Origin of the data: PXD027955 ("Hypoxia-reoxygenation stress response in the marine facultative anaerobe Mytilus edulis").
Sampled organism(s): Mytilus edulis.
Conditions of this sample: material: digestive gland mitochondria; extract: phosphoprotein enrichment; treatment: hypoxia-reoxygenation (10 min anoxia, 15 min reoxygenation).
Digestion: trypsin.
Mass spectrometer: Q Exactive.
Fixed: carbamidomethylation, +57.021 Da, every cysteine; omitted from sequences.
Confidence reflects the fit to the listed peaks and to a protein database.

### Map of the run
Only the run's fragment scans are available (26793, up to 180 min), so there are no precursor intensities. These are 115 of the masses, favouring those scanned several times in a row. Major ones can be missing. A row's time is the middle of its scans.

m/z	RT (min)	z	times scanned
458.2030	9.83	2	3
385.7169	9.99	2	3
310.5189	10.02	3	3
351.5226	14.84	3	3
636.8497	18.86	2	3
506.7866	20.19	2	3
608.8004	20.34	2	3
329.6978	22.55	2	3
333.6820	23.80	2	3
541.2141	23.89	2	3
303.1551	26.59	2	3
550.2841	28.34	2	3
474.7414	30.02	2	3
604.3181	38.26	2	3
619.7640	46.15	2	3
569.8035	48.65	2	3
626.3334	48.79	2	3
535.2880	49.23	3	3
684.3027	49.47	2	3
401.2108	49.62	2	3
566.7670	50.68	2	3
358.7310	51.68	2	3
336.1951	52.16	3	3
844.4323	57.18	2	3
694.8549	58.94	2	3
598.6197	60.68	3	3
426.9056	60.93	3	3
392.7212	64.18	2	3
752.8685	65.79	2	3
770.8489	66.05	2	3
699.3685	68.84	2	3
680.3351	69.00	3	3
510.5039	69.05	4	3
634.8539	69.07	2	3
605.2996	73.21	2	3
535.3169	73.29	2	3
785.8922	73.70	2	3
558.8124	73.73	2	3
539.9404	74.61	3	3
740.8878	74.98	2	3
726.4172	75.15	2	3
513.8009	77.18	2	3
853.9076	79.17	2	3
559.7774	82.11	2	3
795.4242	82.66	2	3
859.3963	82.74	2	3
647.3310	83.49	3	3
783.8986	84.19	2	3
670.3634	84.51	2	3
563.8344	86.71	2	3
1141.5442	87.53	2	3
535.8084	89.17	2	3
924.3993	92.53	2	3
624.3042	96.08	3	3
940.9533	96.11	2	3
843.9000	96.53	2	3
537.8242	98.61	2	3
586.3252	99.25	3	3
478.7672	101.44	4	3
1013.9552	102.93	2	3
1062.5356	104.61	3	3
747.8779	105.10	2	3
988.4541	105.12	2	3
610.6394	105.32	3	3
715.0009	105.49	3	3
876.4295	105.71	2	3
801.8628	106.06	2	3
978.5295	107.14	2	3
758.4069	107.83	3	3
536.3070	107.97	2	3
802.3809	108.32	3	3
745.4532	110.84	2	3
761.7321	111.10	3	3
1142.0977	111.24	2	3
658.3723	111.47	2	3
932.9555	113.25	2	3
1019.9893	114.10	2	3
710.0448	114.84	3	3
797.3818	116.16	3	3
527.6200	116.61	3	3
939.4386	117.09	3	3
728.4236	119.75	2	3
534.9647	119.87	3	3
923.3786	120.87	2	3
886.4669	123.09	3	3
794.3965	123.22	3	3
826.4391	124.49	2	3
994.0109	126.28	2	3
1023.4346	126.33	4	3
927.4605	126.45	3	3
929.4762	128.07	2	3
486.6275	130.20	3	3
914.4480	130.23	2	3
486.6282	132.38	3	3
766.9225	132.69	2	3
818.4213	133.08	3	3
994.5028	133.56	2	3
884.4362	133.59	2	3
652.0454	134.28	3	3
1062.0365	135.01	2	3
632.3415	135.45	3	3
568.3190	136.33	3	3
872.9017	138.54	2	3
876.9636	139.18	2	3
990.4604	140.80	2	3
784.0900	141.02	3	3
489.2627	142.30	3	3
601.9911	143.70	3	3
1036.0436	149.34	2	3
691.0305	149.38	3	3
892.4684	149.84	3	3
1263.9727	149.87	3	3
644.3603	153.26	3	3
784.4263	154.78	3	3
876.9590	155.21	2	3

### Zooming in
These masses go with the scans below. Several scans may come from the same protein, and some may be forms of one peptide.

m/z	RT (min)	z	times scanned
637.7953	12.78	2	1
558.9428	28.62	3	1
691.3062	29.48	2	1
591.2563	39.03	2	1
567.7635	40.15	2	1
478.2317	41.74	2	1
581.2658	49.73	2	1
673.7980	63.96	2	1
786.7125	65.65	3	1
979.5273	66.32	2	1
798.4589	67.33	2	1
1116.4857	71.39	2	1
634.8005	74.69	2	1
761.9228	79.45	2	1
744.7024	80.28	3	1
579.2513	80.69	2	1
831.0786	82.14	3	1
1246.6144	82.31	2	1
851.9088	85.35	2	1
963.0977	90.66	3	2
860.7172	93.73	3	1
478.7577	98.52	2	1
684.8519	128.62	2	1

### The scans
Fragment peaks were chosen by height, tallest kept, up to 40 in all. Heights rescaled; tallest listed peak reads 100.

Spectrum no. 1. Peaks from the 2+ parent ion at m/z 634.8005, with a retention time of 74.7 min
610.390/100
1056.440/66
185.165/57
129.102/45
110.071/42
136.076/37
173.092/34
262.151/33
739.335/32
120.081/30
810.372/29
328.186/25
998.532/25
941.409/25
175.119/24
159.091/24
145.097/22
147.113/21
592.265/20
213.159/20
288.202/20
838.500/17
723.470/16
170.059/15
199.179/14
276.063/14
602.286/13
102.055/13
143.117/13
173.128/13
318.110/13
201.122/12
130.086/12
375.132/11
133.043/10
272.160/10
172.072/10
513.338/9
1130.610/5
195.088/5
Marked peaks:
m/z 120.081: imm. F
m/z 175.119: y1
m/z 185.165: a2
m/z 213.159: b2
m/z 262.151: y2
m/z 318.110: internal DMA
m/z 328.186: b3
m/z 592.265: y5
m/z 739.335: y6
m/z 810.372: y7
m/z 941.409: y8
m/z 1056.440: y9
Peptide: VIDMAFSQDSR
Certainty: 99%
From: Breast carcinoma-amplified sequence 3,Breast carcinoma-amplified sequence 3 homolog (MEDL_20524, A0A8S3RC79)
Probably co-isolated: TAVCDIPPVGLK (2+), giving y1 147.113, b2 173.092, b3 272.160, y5 513.338, y6 610.390, y7 723.470, y8 838.500, y9 998.532

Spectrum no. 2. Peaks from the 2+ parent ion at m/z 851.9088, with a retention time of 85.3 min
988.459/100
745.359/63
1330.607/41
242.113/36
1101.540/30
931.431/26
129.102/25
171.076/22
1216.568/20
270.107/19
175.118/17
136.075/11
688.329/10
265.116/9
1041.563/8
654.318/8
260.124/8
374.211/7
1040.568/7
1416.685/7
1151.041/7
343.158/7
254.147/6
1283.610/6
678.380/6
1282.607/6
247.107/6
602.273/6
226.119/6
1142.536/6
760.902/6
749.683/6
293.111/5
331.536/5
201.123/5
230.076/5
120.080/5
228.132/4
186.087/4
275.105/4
Marked peaks:
m/z 171.076: b2-H2O
m/z 175.118: y1
m/z 186.087: internal GQ
m/z 228.132: internal LN
m/z 230.076: internal ND
m/z 242.113: b3-H2O
m/z 260.124: b3
m/z 343.158: internal LND
m/z 374.211: y3
m/z 602.273: b6
m/z 688.329: y6
m/z 745.359: y7
m/z 931.431: y8
m/z 988.459: y9
m/z 1101.540: y10
m/z 1216.568: y11
m/z 1330.607: y12
Peptide: TSALNDLGWGGQEAQR
Certainty: 99%
From: Beta-2-syntrophin,Beta-1-syntrophin,Alpha-1-syntr ophin (MEDL_50874, A0A8S3U8F3)

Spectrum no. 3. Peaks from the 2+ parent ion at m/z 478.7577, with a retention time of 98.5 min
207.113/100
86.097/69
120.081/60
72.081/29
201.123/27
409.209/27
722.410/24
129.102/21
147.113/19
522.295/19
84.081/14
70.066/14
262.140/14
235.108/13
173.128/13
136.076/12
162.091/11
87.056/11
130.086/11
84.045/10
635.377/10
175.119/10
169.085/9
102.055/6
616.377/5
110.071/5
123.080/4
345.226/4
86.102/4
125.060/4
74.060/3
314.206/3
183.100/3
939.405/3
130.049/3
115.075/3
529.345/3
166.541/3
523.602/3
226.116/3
Marked peaks:
m/z 84.081: imm. K-NH3
m/z 86.097: imm. L/I
m/z 120.081: imm. F
m/z 129.102: y1-H2O
m/z 130.086: y1-NH3
m/z 147.113: y1
m/z 173.128: internal SL-CO
m/z 201.123: internal SL
m/z 207.113: a2
m/z 235.108: b2
m/z 262.140: y2
m/z 314.206: internal SLI
m/z 409.209: y3
m/z 522.295: y4
m/z 635.377: y5
m/z 722.410: y6
Peptide: SFSLIFDK
Certainty: 99%
From: CPT2 (MEDL_45356, A0A8S3TUW5)

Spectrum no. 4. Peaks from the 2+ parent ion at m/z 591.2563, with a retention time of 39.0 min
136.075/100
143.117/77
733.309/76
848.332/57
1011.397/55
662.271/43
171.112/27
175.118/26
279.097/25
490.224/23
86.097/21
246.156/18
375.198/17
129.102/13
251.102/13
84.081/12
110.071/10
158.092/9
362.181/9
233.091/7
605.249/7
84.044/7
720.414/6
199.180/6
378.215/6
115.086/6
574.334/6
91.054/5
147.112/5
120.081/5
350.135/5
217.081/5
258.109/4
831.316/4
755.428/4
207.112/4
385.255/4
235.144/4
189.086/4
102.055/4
Marked peaks:
m/z 84.044: imm. E-H2O
m/z 102.055: imm. E
m/z 136.075: imm. Y
m/z 143.117: a2
m/z 158.092: y1-NH3
m/z 171.112: b2
m/z 175.118: y1
m/z 246.156: y2
m/z 251.102: internal YD-CO
m/z 279.097: internal YD
m/z 350.135: internal YDA
m/z 375.198: y3
m/z 490.224: y4
m/z 605.249: y5
m/z 662.271: y6
m/z 733.309: y7
m/z 831.316: y8-NH3
m/z 848.332: y8
m/z 1011.397: y9
Peptide: AVYDAGDDEAR
Certainty: 99%
From: hydroxyacid-oxoacid transhydrogenase (MEDL_51402, A0A8S3U136)

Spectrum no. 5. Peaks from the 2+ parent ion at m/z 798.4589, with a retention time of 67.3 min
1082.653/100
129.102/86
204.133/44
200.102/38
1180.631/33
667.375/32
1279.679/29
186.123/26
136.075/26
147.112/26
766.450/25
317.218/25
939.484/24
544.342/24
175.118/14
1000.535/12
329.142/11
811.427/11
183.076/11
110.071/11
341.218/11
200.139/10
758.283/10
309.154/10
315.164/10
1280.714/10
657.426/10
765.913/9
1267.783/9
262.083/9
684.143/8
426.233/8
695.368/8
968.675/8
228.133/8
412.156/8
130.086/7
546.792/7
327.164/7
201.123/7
Marked peaks:
m/z 129.102: y1-H2O
m/z 130.086: y1-NH3
m/z 147.112: y1
m/z 183.076: b2-NH3
m/z 186.123: y2-H2O
m/z 200.102: b2
m/z 200.139: internal QV-CO
m/z 204.133: y2
m/z 228.133: internal QV
m/z 309.154: internal PTQ-H2O
m/z 315.164: internal EGK
m/z 317.218: y3
m/z 327.164: internal PTQ
m/z 329.142: b3
m/z 341.218: internal QVL
m/z 426.233: internal PTQV
m/z 544.342: y6
m/z 657.426: y7
m/z 939.484: b9
m/z 1082.653: y11
m/z 1180.631: b12
Peptide: AQEGKPTQVLGAVIGK
Certainty: 99%
From: COP9 signalosome complex subunit 6 (MEDL_37643, A0A8S3T1L2)

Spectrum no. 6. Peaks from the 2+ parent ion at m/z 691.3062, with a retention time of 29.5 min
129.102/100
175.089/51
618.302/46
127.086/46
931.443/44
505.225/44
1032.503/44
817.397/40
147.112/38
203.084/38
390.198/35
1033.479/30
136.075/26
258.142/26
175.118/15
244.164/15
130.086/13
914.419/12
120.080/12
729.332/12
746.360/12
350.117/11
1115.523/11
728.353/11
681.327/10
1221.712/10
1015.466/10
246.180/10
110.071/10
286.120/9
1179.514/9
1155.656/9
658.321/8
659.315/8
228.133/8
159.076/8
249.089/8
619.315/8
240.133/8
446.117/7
Marked peaks:
m/z 129.102: y1-H2O
m/z 130.086: y1-NH3
m/z 147.112: y1
m/z 175.089: a2
m/z 203.084: b2
m/z 249.089: internal M[+15.9949]T
m/z 258.142: y2-H2O
m/z 286.120: b3-CH4SO
m/z 350.117: b3
m/z 390.198: y3
m/z 505.225: y4
m/z 618.302: y5
m/z 728.353: y6-H2O
m/z 729.332: y6-NH3
m/z 746.360: y6
m/z 817.397: y7
m/z 914.419: y8-NH3
m/z 931.443: y8
m/z 1015.466: y9-NH3
m/z 1032.503: y9
m/z 1115.523: y10-CH4SO
m/z 1179.514: y10
Peptide: AMM[+15.9949]TNAQLDNEK
Certainty: 99%
From: Leucine-rich repeat flightless-interacting protein 2 (MEDL_53540, A0A8S3U5X9)

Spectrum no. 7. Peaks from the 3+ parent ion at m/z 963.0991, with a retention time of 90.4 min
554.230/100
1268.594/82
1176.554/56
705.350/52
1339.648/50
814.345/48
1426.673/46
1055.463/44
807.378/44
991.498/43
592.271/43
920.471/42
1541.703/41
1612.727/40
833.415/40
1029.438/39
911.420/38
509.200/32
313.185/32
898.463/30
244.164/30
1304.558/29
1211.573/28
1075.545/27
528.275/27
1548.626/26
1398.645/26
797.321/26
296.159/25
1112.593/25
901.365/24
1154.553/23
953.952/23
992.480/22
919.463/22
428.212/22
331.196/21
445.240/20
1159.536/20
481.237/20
Marked peaks:
m/z 244.164: y2
m/z 313.185: y3-H2O
m/z 331.196: y3
m/z 428.212: y4-NH3
m/z 445.240: y4
m/z 528.275: y5-CH4SO
m/z 554.230: b5
m/z 592.271: y5
m/z 705.350: y6
m/z 797.321: b7-NH3
m/z 814.345: b7
m/z 833.415: y7
m/z 898.463: y8-CH4SO
m/z 901.365: b8
m/z 1029.438: b9
m/z 1075.545: y9
m/z 1112.593: y10-CH4SO
m/z 1304.558: b11
m/z 1339.648: y11
m/z 1548.626: b13
Peptide: HSTNNPYSQFQDEYTLEQIM[+15.9949]NSPK
Certainty: 99%
From: Sterol carrier protein 2 (MEDL_47350, A0A8S3TTA5)

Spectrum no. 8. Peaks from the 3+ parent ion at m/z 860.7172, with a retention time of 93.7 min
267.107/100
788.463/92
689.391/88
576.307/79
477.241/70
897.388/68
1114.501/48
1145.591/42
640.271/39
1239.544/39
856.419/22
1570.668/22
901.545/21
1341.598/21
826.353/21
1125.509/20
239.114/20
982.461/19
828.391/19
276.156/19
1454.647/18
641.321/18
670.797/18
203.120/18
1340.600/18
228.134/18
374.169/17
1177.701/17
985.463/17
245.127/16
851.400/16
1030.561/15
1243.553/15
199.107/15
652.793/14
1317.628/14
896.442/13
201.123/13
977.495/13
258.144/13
Marked peaks:
m/z 239.114: a2
m/z 245.127: internal PF
m/z 258.144: y2-H2O
m/z 267.107: b2
m/z 276.156: y2
m/z 374.169: internal EPF
m/z 640.271: b5
m/z 641.321: y5
m/z 670.797: y11 2+
m/z 826.353: b6
m/z 856.419: y7
m/z 897.388: b7
m/z 985.463: y8
m/z 1114.501: y9
m/z 1125.509: b9
m/z 1239.544: b10
m/z 1243.553: y10
m/z 1340.600: y11
m/z 1341.598: y11 13C
m/z 1454.647: y12
Peptide: HEPFEWALDNPEEETNHVEEK via the M+1 peak
Certainty: 99%
From: PSD (MEDL_7270, A0A8S3Q7R0)

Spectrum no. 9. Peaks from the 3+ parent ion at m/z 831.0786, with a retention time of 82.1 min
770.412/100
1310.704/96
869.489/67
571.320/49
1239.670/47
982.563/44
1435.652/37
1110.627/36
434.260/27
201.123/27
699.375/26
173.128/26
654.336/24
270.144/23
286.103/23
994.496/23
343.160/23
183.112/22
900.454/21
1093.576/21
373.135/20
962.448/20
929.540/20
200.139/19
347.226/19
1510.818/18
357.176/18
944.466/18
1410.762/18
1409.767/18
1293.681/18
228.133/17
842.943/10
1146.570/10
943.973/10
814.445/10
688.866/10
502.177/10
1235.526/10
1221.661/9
Marked peaks:
m/z 173.128: a2
m/z 183.112: b2-H2O
m/z 201.123: b2
m/z 270.144: b3-H2O
m/z 347.226: y3
m/z 357.176: b4-H2O
m/z 434.260: y4
m/z 571.320: y5
m/z 699.375: y6
m/z 770.412: y7
m/z 842.943: y16 2+
m/z 869.489: y8
m/z 900.454: y17 2+
m/z 943.973: y18 2+
m/z 944.466: y18 2+ 13C
m/z 982.563: y9
m/z 994.496: y19 2+
m/z 1110.627: y10
m/z 1221.661: y11-H2O
m/z 1239.670: y11
m/z 1293.681: y12-NH3
m/z 1310.704: y12
m/z 1409.767: y13
m/z 1410.762: y13 13C
m/z 1510.818: y14
Peptide: LSSSETSDSSTVAEQLVAQHSSIK
Certainty: 99%
From: COP9 signalosome complex subunit 6 (MEDL_37643, A0A8S3T1L2)

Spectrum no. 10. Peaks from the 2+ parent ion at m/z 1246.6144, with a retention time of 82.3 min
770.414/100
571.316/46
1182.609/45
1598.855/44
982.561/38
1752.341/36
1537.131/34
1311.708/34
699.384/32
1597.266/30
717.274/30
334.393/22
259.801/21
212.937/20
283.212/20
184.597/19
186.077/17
Marked peaks:
m/z 571.316: y5
m/z 699.384: y6
m/z 770.414: y7
m/z 982.561: y9
Peptide: LSSSETSDSSTVAEQLVAQHSSIK via the M+1 peak
Certainty: 55%
Close rivals: something unlisted 45%
From: COP9 signalosome complex subunit 6 (MEDL_37643, A0A8S3T1L2), if the peptide is right

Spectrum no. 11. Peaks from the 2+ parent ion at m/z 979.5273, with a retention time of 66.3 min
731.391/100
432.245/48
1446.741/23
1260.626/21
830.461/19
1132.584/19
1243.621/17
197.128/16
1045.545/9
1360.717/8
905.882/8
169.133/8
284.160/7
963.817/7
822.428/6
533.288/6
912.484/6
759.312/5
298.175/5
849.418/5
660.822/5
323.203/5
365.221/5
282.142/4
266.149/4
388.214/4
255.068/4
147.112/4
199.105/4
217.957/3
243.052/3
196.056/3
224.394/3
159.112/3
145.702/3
Marked peaks:
m/z 147.112: y1
m/z 197.128: b2-H2O
m/z 266.149: internal PVS-H2O
m/z 284.160: internal PVS
m/z 298.175: b3-H2O
m/z 432.245: y4
m/z 533.288: y5
m/z 731.391: y7
m/z 830.461: y8
m/z 1045.545: y10
m/z 1132.584: y11
m/z 1243.621: y12-NH3
m/z 1260.626: y12
m/z 1446.741: y14
Peptide: LTTPVSVQSSQVPTTPTSK
Certainty: 99%
From: Ubiquitin carboxyl-terminal hydrolase 24 (MEDL_40921, A0A8S3TC36)

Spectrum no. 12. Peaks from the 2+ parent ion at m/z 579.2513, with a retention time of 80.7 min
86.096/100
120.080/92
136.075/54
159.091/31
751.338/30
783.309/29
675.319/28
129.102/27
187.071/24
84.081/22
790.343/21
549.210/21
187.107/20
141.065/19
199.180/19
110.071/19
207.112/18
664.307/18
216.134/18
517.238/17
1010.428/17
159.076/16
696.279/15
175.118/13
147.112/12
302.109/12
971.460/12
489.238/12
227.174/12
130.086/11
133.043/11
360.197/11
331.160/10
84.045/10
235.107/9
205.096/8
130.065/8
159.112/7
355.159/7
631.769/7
Marked peaks:
m/z 84.045: imm. E-H2O
m/z 120.080: imm. F
m/z 136.075: imm. Y
m/z 159.091: imm. W
m/z 175.118: y1
m/z 205.096: b2
m/z 360.197: y3
m/z 489.238: y4
m/z 675.319: y5
m/z 790.343: y6
m/z 1010.428: y8
Peptide: FGYDWEANR
Certainty: 99%
From: Ubiquitin carboxyl-terminal hydrolase 24 (MEDL_40921, A0A8S3TC36)

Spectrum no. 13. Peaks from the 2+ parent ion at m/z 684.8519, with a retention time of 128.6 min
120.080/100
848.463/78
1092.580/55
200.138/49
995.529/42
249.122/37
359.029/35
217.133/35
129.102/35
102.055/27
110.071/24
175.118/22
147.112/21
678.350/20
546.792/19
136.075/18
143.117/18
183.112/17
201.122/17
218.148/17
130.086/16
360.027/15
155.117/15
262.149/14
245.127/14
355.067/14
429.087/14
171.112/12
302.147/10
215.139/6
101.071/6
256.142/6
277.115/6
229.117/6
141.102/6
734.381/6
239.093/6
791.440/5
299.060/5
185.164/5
Marked peaks:
m/z 102.055: imm. E
m/z 120.080: imm. F
m/z 143.117: internal GI-CO
m/z 171.112: internal GI
m/z 175.118: y1
m/z 217.133: internal PF-CO
m/z 245.127: internal PF
m/z 249.122: a2
m/z 277.115: b2
m/z 302.147: internal PFG
m/z 546.792: y9 2+
m/z 678.350: y5
m/z 791.440: y6
m/z 848.463: y7
m/z 995.529: y8
m/z 1092.580: y9
Peptide: FEPFGINEFLR
Certainty: 99%
From: Beta-lactamase-related domain-containing protein (MEDL_6262, A0A8S3Q8Y1)

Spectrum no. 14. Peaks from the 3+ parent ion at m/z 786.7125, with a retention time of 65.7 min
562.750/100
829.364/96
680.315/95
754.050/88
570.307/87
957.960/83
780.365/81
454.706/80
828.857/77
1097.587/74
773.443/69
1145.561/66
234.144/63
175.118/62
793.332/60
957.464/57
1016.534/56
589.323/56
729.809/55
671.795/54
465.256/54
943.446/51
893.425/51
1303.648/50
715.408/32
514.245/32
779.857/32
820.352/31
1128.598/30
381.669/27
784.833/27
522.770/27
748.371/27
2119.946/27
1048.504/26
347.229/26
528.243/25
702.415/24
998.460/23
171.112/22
Marked peaks:
m/z 234.144: y2
m/z 347.229: y3
m/z 381.669: b6-H2O 2+
m/z 454.706: b7 2+
m/z 522.770: b9-H3PO4 2+
m/z 528.243: b8 2+
m/z 562.750: b9-H2O 2+
m/z 589.323: y5
m/z 671.795: b11 2+
m/z 680.315: b12-H3PO4 2+
m/z 702.415: y6
m/z 754.050: p-H3PO4 3+
m/z 773.443: y7
m/z 779.857: b14-H3PO4 2+
m/z 780.365: b6
m/z 784.833: b13-NH3 2+
m/z 793.332: b13 2+
m/z 820.352: b14-NH3 2+
m/z 828.857: b14 2+
m/z 829.364: b14 2+ 13C
m/z 893.425: b16-H3PO4 2+
m/z 957.464: b17-H3PO4 2+
m/z 957.960: b17-H3PO4 2+ 13C
m/z 1016.534: y9
m/z 1145.561: y10
m/z 1303.648: y12
Peptide: RRS[+79.9663]ATQQFSAEDQALNQISK
Certainty: 70%
Close rivals: RRSAT[+79.9663]QQFSAEDQALNQISK 15%
Too few site-determining ions to place the modification firmly.
From: Leucine-rich repeat flightless-interacting protein 2 (MEDL_53540, A0A8S3U5X9)

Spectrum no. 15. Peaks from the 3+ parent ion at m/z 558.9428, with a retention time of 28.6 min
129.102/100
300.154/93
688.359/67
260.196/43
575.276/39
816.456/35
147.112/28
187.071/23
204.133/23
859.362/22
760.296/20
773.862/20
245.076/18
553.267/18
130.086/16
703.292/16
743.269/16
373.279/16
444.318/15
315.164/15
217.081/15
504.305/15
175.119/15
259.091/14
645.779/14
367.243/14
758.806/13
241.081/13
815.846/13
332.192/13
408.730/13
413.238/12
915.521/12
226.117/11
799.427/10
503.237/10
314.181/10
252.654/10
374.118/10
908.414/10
Marked peaks:
m/z 129.102: y1-H2O
m/z 130.086: y1-NH3
m/z 147.112: y1
m/z 204.133: y2
m/z 217.081: internal DE-CO
m/z 226.117: b2-H2O
m/z 241.081: internal EE-H2O
m/z 245.076: internal DE
m/z 259.091: internal EE
m/z 314.181: y3-H2O
m/z 315.164: y3-NH3
m/z 332.192: y3
m/z 374.118: internal DEE
m/z 408.730: y7 2+
m/z 553.267: p-NH3 3+
m/z 575.276: y5
m/z 688.359: y6
m/z 743.269: b6-NH3
m/z 760.296: b6
m/z 773.862: y13 2+
m/z 799.427: y7-NH3
m/z 816.456: y7
m/z 859.362: b7
m/z 915.521: y8
Peptide: KDEEEEVKLNEQGK
Certainty: 99%
From: SLC39A14 (MEDL_59489, A0A8S3V1V2)

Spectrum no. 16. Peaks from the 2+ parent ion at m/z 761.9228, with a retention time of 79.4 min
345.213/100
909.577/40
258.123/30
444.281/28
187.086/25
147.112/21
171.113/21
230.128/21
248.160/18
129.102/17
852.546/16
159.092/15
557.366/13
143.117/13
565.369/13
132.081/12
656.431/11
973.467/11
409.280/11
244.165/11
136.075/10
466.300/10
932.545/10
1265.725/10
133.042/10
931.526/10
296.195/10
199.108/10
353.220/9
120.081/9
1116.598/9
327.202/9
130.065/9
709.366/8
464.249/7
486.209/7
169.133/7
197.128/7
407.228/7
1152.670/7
Marked peaks:
m/z 129.102: y1-H2O
m/z 147.112: y1
m/z 159.092: imm. W
m/z 169.133: internal PV-CO
m/z 171.113: internal PT-CO
m/z 197.128: internal PV
m/z 199.108: internal PT
m/z 230.128: a2
m/z 248.160: y2
m/z 258.123: b2
m/z 296.195: internal PVV
m/z 327.202: y3-H2O
m/z 345.213: y3
m/z 353.220: internal GPVV
m/z 409.280: internal PVVI
m/z 444.281: y4
m/z 486.209: b4
m/z 557.366: y5
m/z 656.431: y6
m/z 909.577: y9
m/z 1265.725: y12
Peptide: AWNNQGPVVIVPTK
Certainty: 99%
From: Phosphoenolpyruvate phosphomutase (P56839)

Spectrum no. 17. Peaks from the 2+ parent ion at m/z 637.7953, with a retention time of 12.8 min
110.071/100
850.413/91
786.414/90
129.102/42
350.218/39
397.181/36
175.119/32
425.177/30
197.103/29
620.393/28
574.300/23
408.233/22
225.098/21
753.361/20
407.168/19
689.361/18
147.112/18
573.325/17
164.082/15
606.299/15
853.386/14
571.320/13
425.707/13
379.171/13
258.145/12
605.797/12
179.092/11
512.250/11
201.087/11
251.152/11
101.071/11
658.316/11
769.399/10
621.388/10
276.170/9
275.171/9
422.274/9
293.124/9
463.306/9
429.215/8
Marked peaks:
m/z 101.071: imm. Q
m/z 110.071: imm. H
m/z 129.102: y1-H2O
m/z 147.112: y1
m/z 201.087: b2
m/z 258.145: y2-NH3
m/z 275.171: y2
m/z 397.181: a4
m/z 407.168: b4-H2O
m/z 425.177: b4
m/z 425.707: y7 2+
m/z 429.215: internal PPYA
m/z 605.797: p-CH4SO 2+
m/z 606.299: p-CH4SO 2+ 13C
m/z 689.361: y6-CH4SO
m/z 753.361: y6
m/z 786.414: y7-CH4SO
m/z 850.413: y7
m/z 853.386: b8
Peptide: AESHPPYAM[+15.9949]QK
Certainty: 99%
From: GHITM (MEDL_16602, A0A8S3R597)

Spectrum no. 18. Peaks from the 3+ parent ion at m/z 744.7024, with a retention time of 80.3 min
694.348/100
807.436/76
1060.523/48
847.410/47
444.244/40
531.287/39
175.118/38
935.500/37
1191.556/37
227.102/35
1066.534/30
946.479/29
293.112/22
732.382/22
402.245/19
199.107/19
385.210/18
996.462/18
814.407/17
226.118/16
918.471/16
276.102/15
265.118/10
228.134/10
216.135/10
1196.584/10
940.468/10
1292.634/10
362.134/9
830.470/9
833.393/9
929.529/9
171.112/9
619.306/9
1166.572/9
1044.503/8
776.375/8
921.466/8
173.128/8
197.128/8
Marked peaks:
m/z 175.118: y1
m/z 197.128: internal VP
m/z 199.107: b2-NH3
m/z 216.135: b2
m/z 227.102: internal PE
m/z 228.134: internal VQ
m/z 265.118: internal YE-CO
m/z 293.112: internal YE
m/z 385.210: b7 2+
m/z 402.245: y3
m/z 444.244: b4
m/z 531.287: y4
m/z 694.348: y5
m/z 807.436: y6
m/z 918.471: y7-NH3
m/z 935.500: y7
m/z 940.468: b9
m/z 1066.534: y8
m/z 1166.572: b11
m/z 1292.634: y10
Peptide: SKEVPEVNGPEMQLYEVQR
Certainty: 99%
From: Leucine-rich repeat flightless-interacting protein 2 (MEDL_53540, A0A8S3U5X9)

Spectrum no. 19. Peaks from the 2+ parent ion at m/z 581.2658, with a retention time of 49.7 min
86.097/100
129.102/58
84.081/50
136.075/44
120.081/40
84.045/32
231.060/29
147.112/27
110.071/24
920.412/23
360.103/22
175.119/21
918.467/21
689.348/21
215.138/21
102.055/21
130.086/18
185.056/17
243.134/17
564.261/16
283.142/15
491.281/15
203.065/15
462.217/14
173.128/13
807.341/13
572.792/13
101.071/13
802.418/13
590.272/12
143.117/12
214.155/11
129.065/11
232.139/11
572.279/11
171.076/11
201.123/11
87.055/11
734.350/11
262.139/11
Marked peaks:
m/z 84.045: imm. E-H2O
m/z 84.081: imm. K-NH3
m/z 86.097: imm. L/I
m/z 101.071: imm. Q
m/z 102.055: imm. E
m/z 129.102: y1-H2O
m/z 130.086: y1-NH3
m/z 147.112: y1
m/z 203.065: a2
m/z 231.060: b2
m/z 262.139: y2
m/z 360.103: b3
m/z 462.217: y4
m/z 590.272: y5
m/z 689.348: y6
Peptide: DDELVQAEDK
Certainty: 99%
From: Phosphoenolpyruvate phosphomutase (P56839)

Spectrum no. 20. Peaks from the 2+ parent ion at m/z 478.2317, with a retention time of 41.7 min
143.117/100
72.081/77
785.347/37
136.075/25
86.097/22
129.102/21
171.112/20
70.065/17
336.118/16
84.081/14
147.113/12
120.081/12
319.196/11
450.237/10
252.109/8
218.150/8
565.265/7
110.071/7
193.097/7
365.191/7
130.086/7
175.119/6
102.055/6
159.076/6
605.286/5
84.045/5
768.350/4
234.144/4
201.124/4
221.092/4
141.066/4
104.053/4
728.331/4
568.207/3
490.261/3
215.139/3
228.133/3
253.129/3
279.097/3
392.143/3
Marked peaks:
m/z 72.081: imm. V
m/z 84.081: imm. K-NH3
m/z 104.053: imm. M
m/z 129.102: y1-H2O
m/z 130.086: y1-NH3
m/z 136.075: imm. Y
m/z 143.117: a2
m/z 147.113: y1
m/z 171.112: b2
m/z 193.097: internal GY-CO
m/z 201.124: y2-NH3
m/z 218.150: y2
m/z 221.092: internal GY
m/z 228.133: b3
m/z 279.097: internal YD
m/z 319.196: y3
m/z 336.118: internal GYD
m/z 450.237: y4
m/z 565.265: y5
m/z 728.331: y6
m/z 785.347: y7
Peptide: AVGYDMTAK
Certainty: 99%
From: Sterol carrier protein 2 (MEDL_47350, A0A8S3TTA5)

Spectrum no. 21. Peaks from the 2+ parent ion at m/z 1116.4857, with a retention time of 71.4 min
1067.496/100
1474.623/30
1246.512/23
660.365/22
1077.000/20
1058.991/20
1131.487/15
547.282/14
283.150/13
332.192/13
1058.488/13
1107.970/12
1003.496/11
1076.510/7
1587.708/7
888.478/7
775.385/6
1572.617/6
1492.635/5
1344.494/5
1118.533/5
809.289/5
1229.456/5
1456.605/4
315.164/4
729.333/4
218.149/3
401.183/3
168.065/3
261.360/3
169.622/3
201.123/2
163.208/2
Marked peaks:
m/z 201.123: y2-NH3
m/z 218.149: y2
m/z 283.150: b3-H3PO4
m/z 315.164: y3-NH3
m/z 332.192: y3
m/z 547.282: y5
m/z 660.365: y6
m/z 775.385: y7
m/z 809.289: b7-H2O
m/z 888.478: y8
m/z 1003.496: y9
m/z 1067.496: p-H3PO4 2+
m/z 1107.970: p-NH3 2+
m/z 1118.533: y10
m/z 1131.487: b11-H3PO4
m/z 1229.456: b11
m/z 1246.512: b12-H3PO4
m/z 1344.494: b12
m/z 1474.623: b14-H3PO4
m/z 1572.617: b14
m/z 1587.708: b15-H3PO4
Peptide: RGS[+79.9663]EESTSTVDDLDLSQNAK
Certainty: 60%
Close rivals: RGSEESTS[+79.9663]TVDDLDLSQNAK 10%; RGSEES[+79.9663]TSTVDDLDLSQNAK 10%; something unlisted 20%
Too few site-determining ions to place the modification firmly.
From: Leucine-rich repeat flightless-interacting protein 2 (MEDL_53540, A0A8S3U5X9)

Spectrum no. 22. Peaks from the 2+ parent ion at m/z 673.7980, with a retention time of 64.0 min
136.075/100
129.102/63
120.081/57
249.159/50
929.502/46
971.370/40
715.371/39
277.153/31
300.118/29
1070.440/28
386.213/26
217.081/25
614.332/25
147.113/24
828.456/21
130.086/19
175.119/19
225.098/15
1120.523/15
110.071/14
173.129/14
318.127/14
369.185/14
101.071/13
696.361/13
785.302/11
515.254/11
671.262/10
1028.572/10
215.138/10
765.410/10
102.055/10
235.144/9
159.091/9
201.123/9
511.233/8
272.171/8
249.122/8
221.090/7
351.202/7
Marked peaks:
m/z 102.055: imm. E
m/z 120.081: imm. F
m/z 129.102: y1-H2O
m/z 130.086: y1-NH3
m/z 136.075: imm. Y
m/z 147.113: y1
m/z 249.159: a2
m/z 277.153: b2
m/z 351.202: y3
m/z 511.233: y4
m/z 671.262: y5
m/z 785.302: y6
m/z 971.370: y8
m/z 1070.440: y9
Peptide: LYVGENCCFGK
Certainty: 99%
From: Protein SSUH2 homolog (MEDL_7578, A0A8S3QBH7)

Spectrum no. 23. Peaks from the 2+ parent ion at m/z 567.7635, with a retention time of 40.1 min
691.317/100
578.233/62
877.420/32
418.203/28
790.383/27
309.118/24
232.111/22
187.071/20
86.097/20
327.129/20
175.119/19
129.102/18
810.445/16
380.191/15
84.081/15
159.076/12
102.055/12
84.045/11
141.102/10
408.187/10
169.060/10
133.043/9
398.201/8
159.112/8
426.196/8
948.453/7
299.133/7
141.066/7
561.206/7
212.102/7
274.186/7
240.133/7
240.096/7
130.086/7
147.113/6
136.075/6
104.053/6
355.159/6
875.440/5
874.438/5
Marked peaks:
m/z 84.045: imm. E-H2O
m/z 86.097: imm. L/I
m/z 102.055: a1
m/z 133.043: imm. C(cam)
m/z 159.076: a2
m/z 169.060: b2-H2O
m/z 175.119: y1
m/z 187.071: b2
m/z 240.096: b3-H2O
m/z 327.129: b4-H2O
m/z 418.203: y4
m/z 426.196: b5-H2O
m/z 561.206: y5-NH3
m/z 578.233: y5
m/z 691.317: y6
m/z 790.383: y7
m/z 877.420: y8
m/z 948.453: y9
Peptide: EGASVLCGGER
Certainty: 99%
From: ALDH9A1 (MEDL_46550, A0A8S3TVT1)

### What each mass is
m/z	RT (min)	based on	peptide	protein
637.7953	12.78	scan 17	AESHPPYAM[+15.9949]QK	GHITM (A0A8S3R597)
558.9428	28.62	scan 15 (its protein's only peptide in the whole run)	KDEEEEVKLNEQGK	SLC39A14 (A0A8S3V1V2) (rests on one peptide)
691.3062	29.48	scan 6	AMM[+15.9949]TNAQLDNEK	Leucine-rich repeat flightless-interacting protein 2 (A0A8S3U5X9)
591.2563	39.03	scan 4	AVYDAGDDEAR	hydroxyacid-oxoacid transhydrogenase (A0A8S3U136)
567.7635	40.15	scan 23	EGASVLCGGER	ALDH9A1 (A0A8S3TVT1)
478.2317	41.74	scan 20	AVGYDMTAK	Sterol carrier protein 2 (A0A8S3TTA5)
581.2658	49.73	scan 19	DDELVQAEDK	Phosphoenolpyruvate phosphomutase (P56839)
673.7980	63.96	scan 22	LYVGENCCFGK	Protein SSUH2 homolog (A0A8S3QBH7)
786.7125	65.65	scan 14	RRS[+79.9663]ATQQFSAEDQALNQISK (site uncertain)	Leucine-rich repeat flightless-interacting protein 2 (A0A8S3U5X9)
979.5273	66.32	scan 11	LTTPVSVQSSQVPTTPTSK	Ubiquitin carboxyl-terminal hydrolase 24 (A0A8S3TC36)
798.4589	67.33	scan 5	AQEGKPTQVLGAVIGK	COP9 signalosome complex subunit 6 (A0A8S3T1L2)
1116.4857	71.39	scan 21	RGS[+79.9663]EESTSTVDDLDLSQNAK (site uncertain)	Leucine-rich repeat flightless-interacting protein 2 (A0A8S3U5X9)
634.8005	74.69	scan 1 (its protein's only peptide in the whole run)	VIDMAFSQDSR	Breast carcinoma-amplified sequence 3,Breast carcinoma-amplified sequence 3 homolog (A0A8S3RC79) (rests on one peptide)
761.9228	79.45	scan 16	AWNNQGPVVIVPTK	Phosphoenolpyruvate phosphomutase (P56839)
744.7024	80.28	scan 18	SKEVPEVNGPEMQLYEVQR	Leucine-rich repeat flightless-interacting protein 2 (A0A8S3U5X9)
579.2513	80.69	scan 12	FGYDWEANR	Ubiquitin carboxyl-terminal hydrolase 24 (A0A8S3TC36)
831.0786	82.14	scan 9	LSSSETSDSSTVAEQLVAQHSSIK	COP9 signalosome complex subunit 6 (A0A8S3T1L2)
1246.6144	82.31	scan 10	LSSSETSDSSTVAEQLVAQHSSIK via the M+1 peak (uncertain)	COP9 signalosome complex subunit 6 (A0A8S3T1L2), if the peptide is right
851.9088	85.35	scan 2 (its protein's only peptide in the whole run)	TSALNDLGWGGQEAQR	Beta-2-syntrophin,Beta-1-syntrophin,Alpha-1-syntr ophin (A0A8S3U8F3) (rests on one peptide)
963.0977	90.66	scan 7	HSTNNPYSQFQDEYTLEQIM[+15.9949]NSPK	Sterol carrier protein 2 (A0A8S3TTA5)
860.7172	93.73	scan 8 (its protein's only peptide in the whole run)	HEPFEWALDNPEEETNHVEEK via the M+1 peak	PSD (A0A8S3Q7R0) (rests on one peptide)
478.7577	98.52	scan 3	SFSLIFDK	CPT2 (A0A8S3TUW5)
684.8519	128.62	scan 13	FEPFGINEFLR	Beta-lactamase-related domain-containing protein (A0A8S3Q8Y1)

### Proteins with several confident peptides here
- Scans 5 and 9: 2 peptides of COP9 signalosome complex subunit 6 (MEDL_37643, A0A8S3T1L2). These scans cover residues 48-63 and 195-218 of its 312 residues. Scan 10 may belong here too.
- Scans 6, 14, 18 and 21: 4 peptides of Leucine-rich repeat flightless-interacting protein 2 (MEDL_53540, A0A8S3U5X9). These scans cover residues 8-27, 78-97, 117-128 and 277-295 of its 391 residues.
- Scans 7 and 20: 2 peptides of Sterol carrier protein 2 (MEDL_47350, A0A8S3TTA5). These scans cover residues 190-213 and 274-282 of its 540 residues.
- Scans 11 and 12: 2 peptides of Ubiquitin carboxyl-terminal hydrolase 24 (MEDL_40921, A0A8S3TC36). These scans cover residues 666-684 and 2082-2090 of its 2850 residues.
- Scans 16 and 19: 2 peptides of Phosphoenolpyruvate phosphomutase (P56839). These scans cover residues 205-218 and 281-290 of its 295 residues.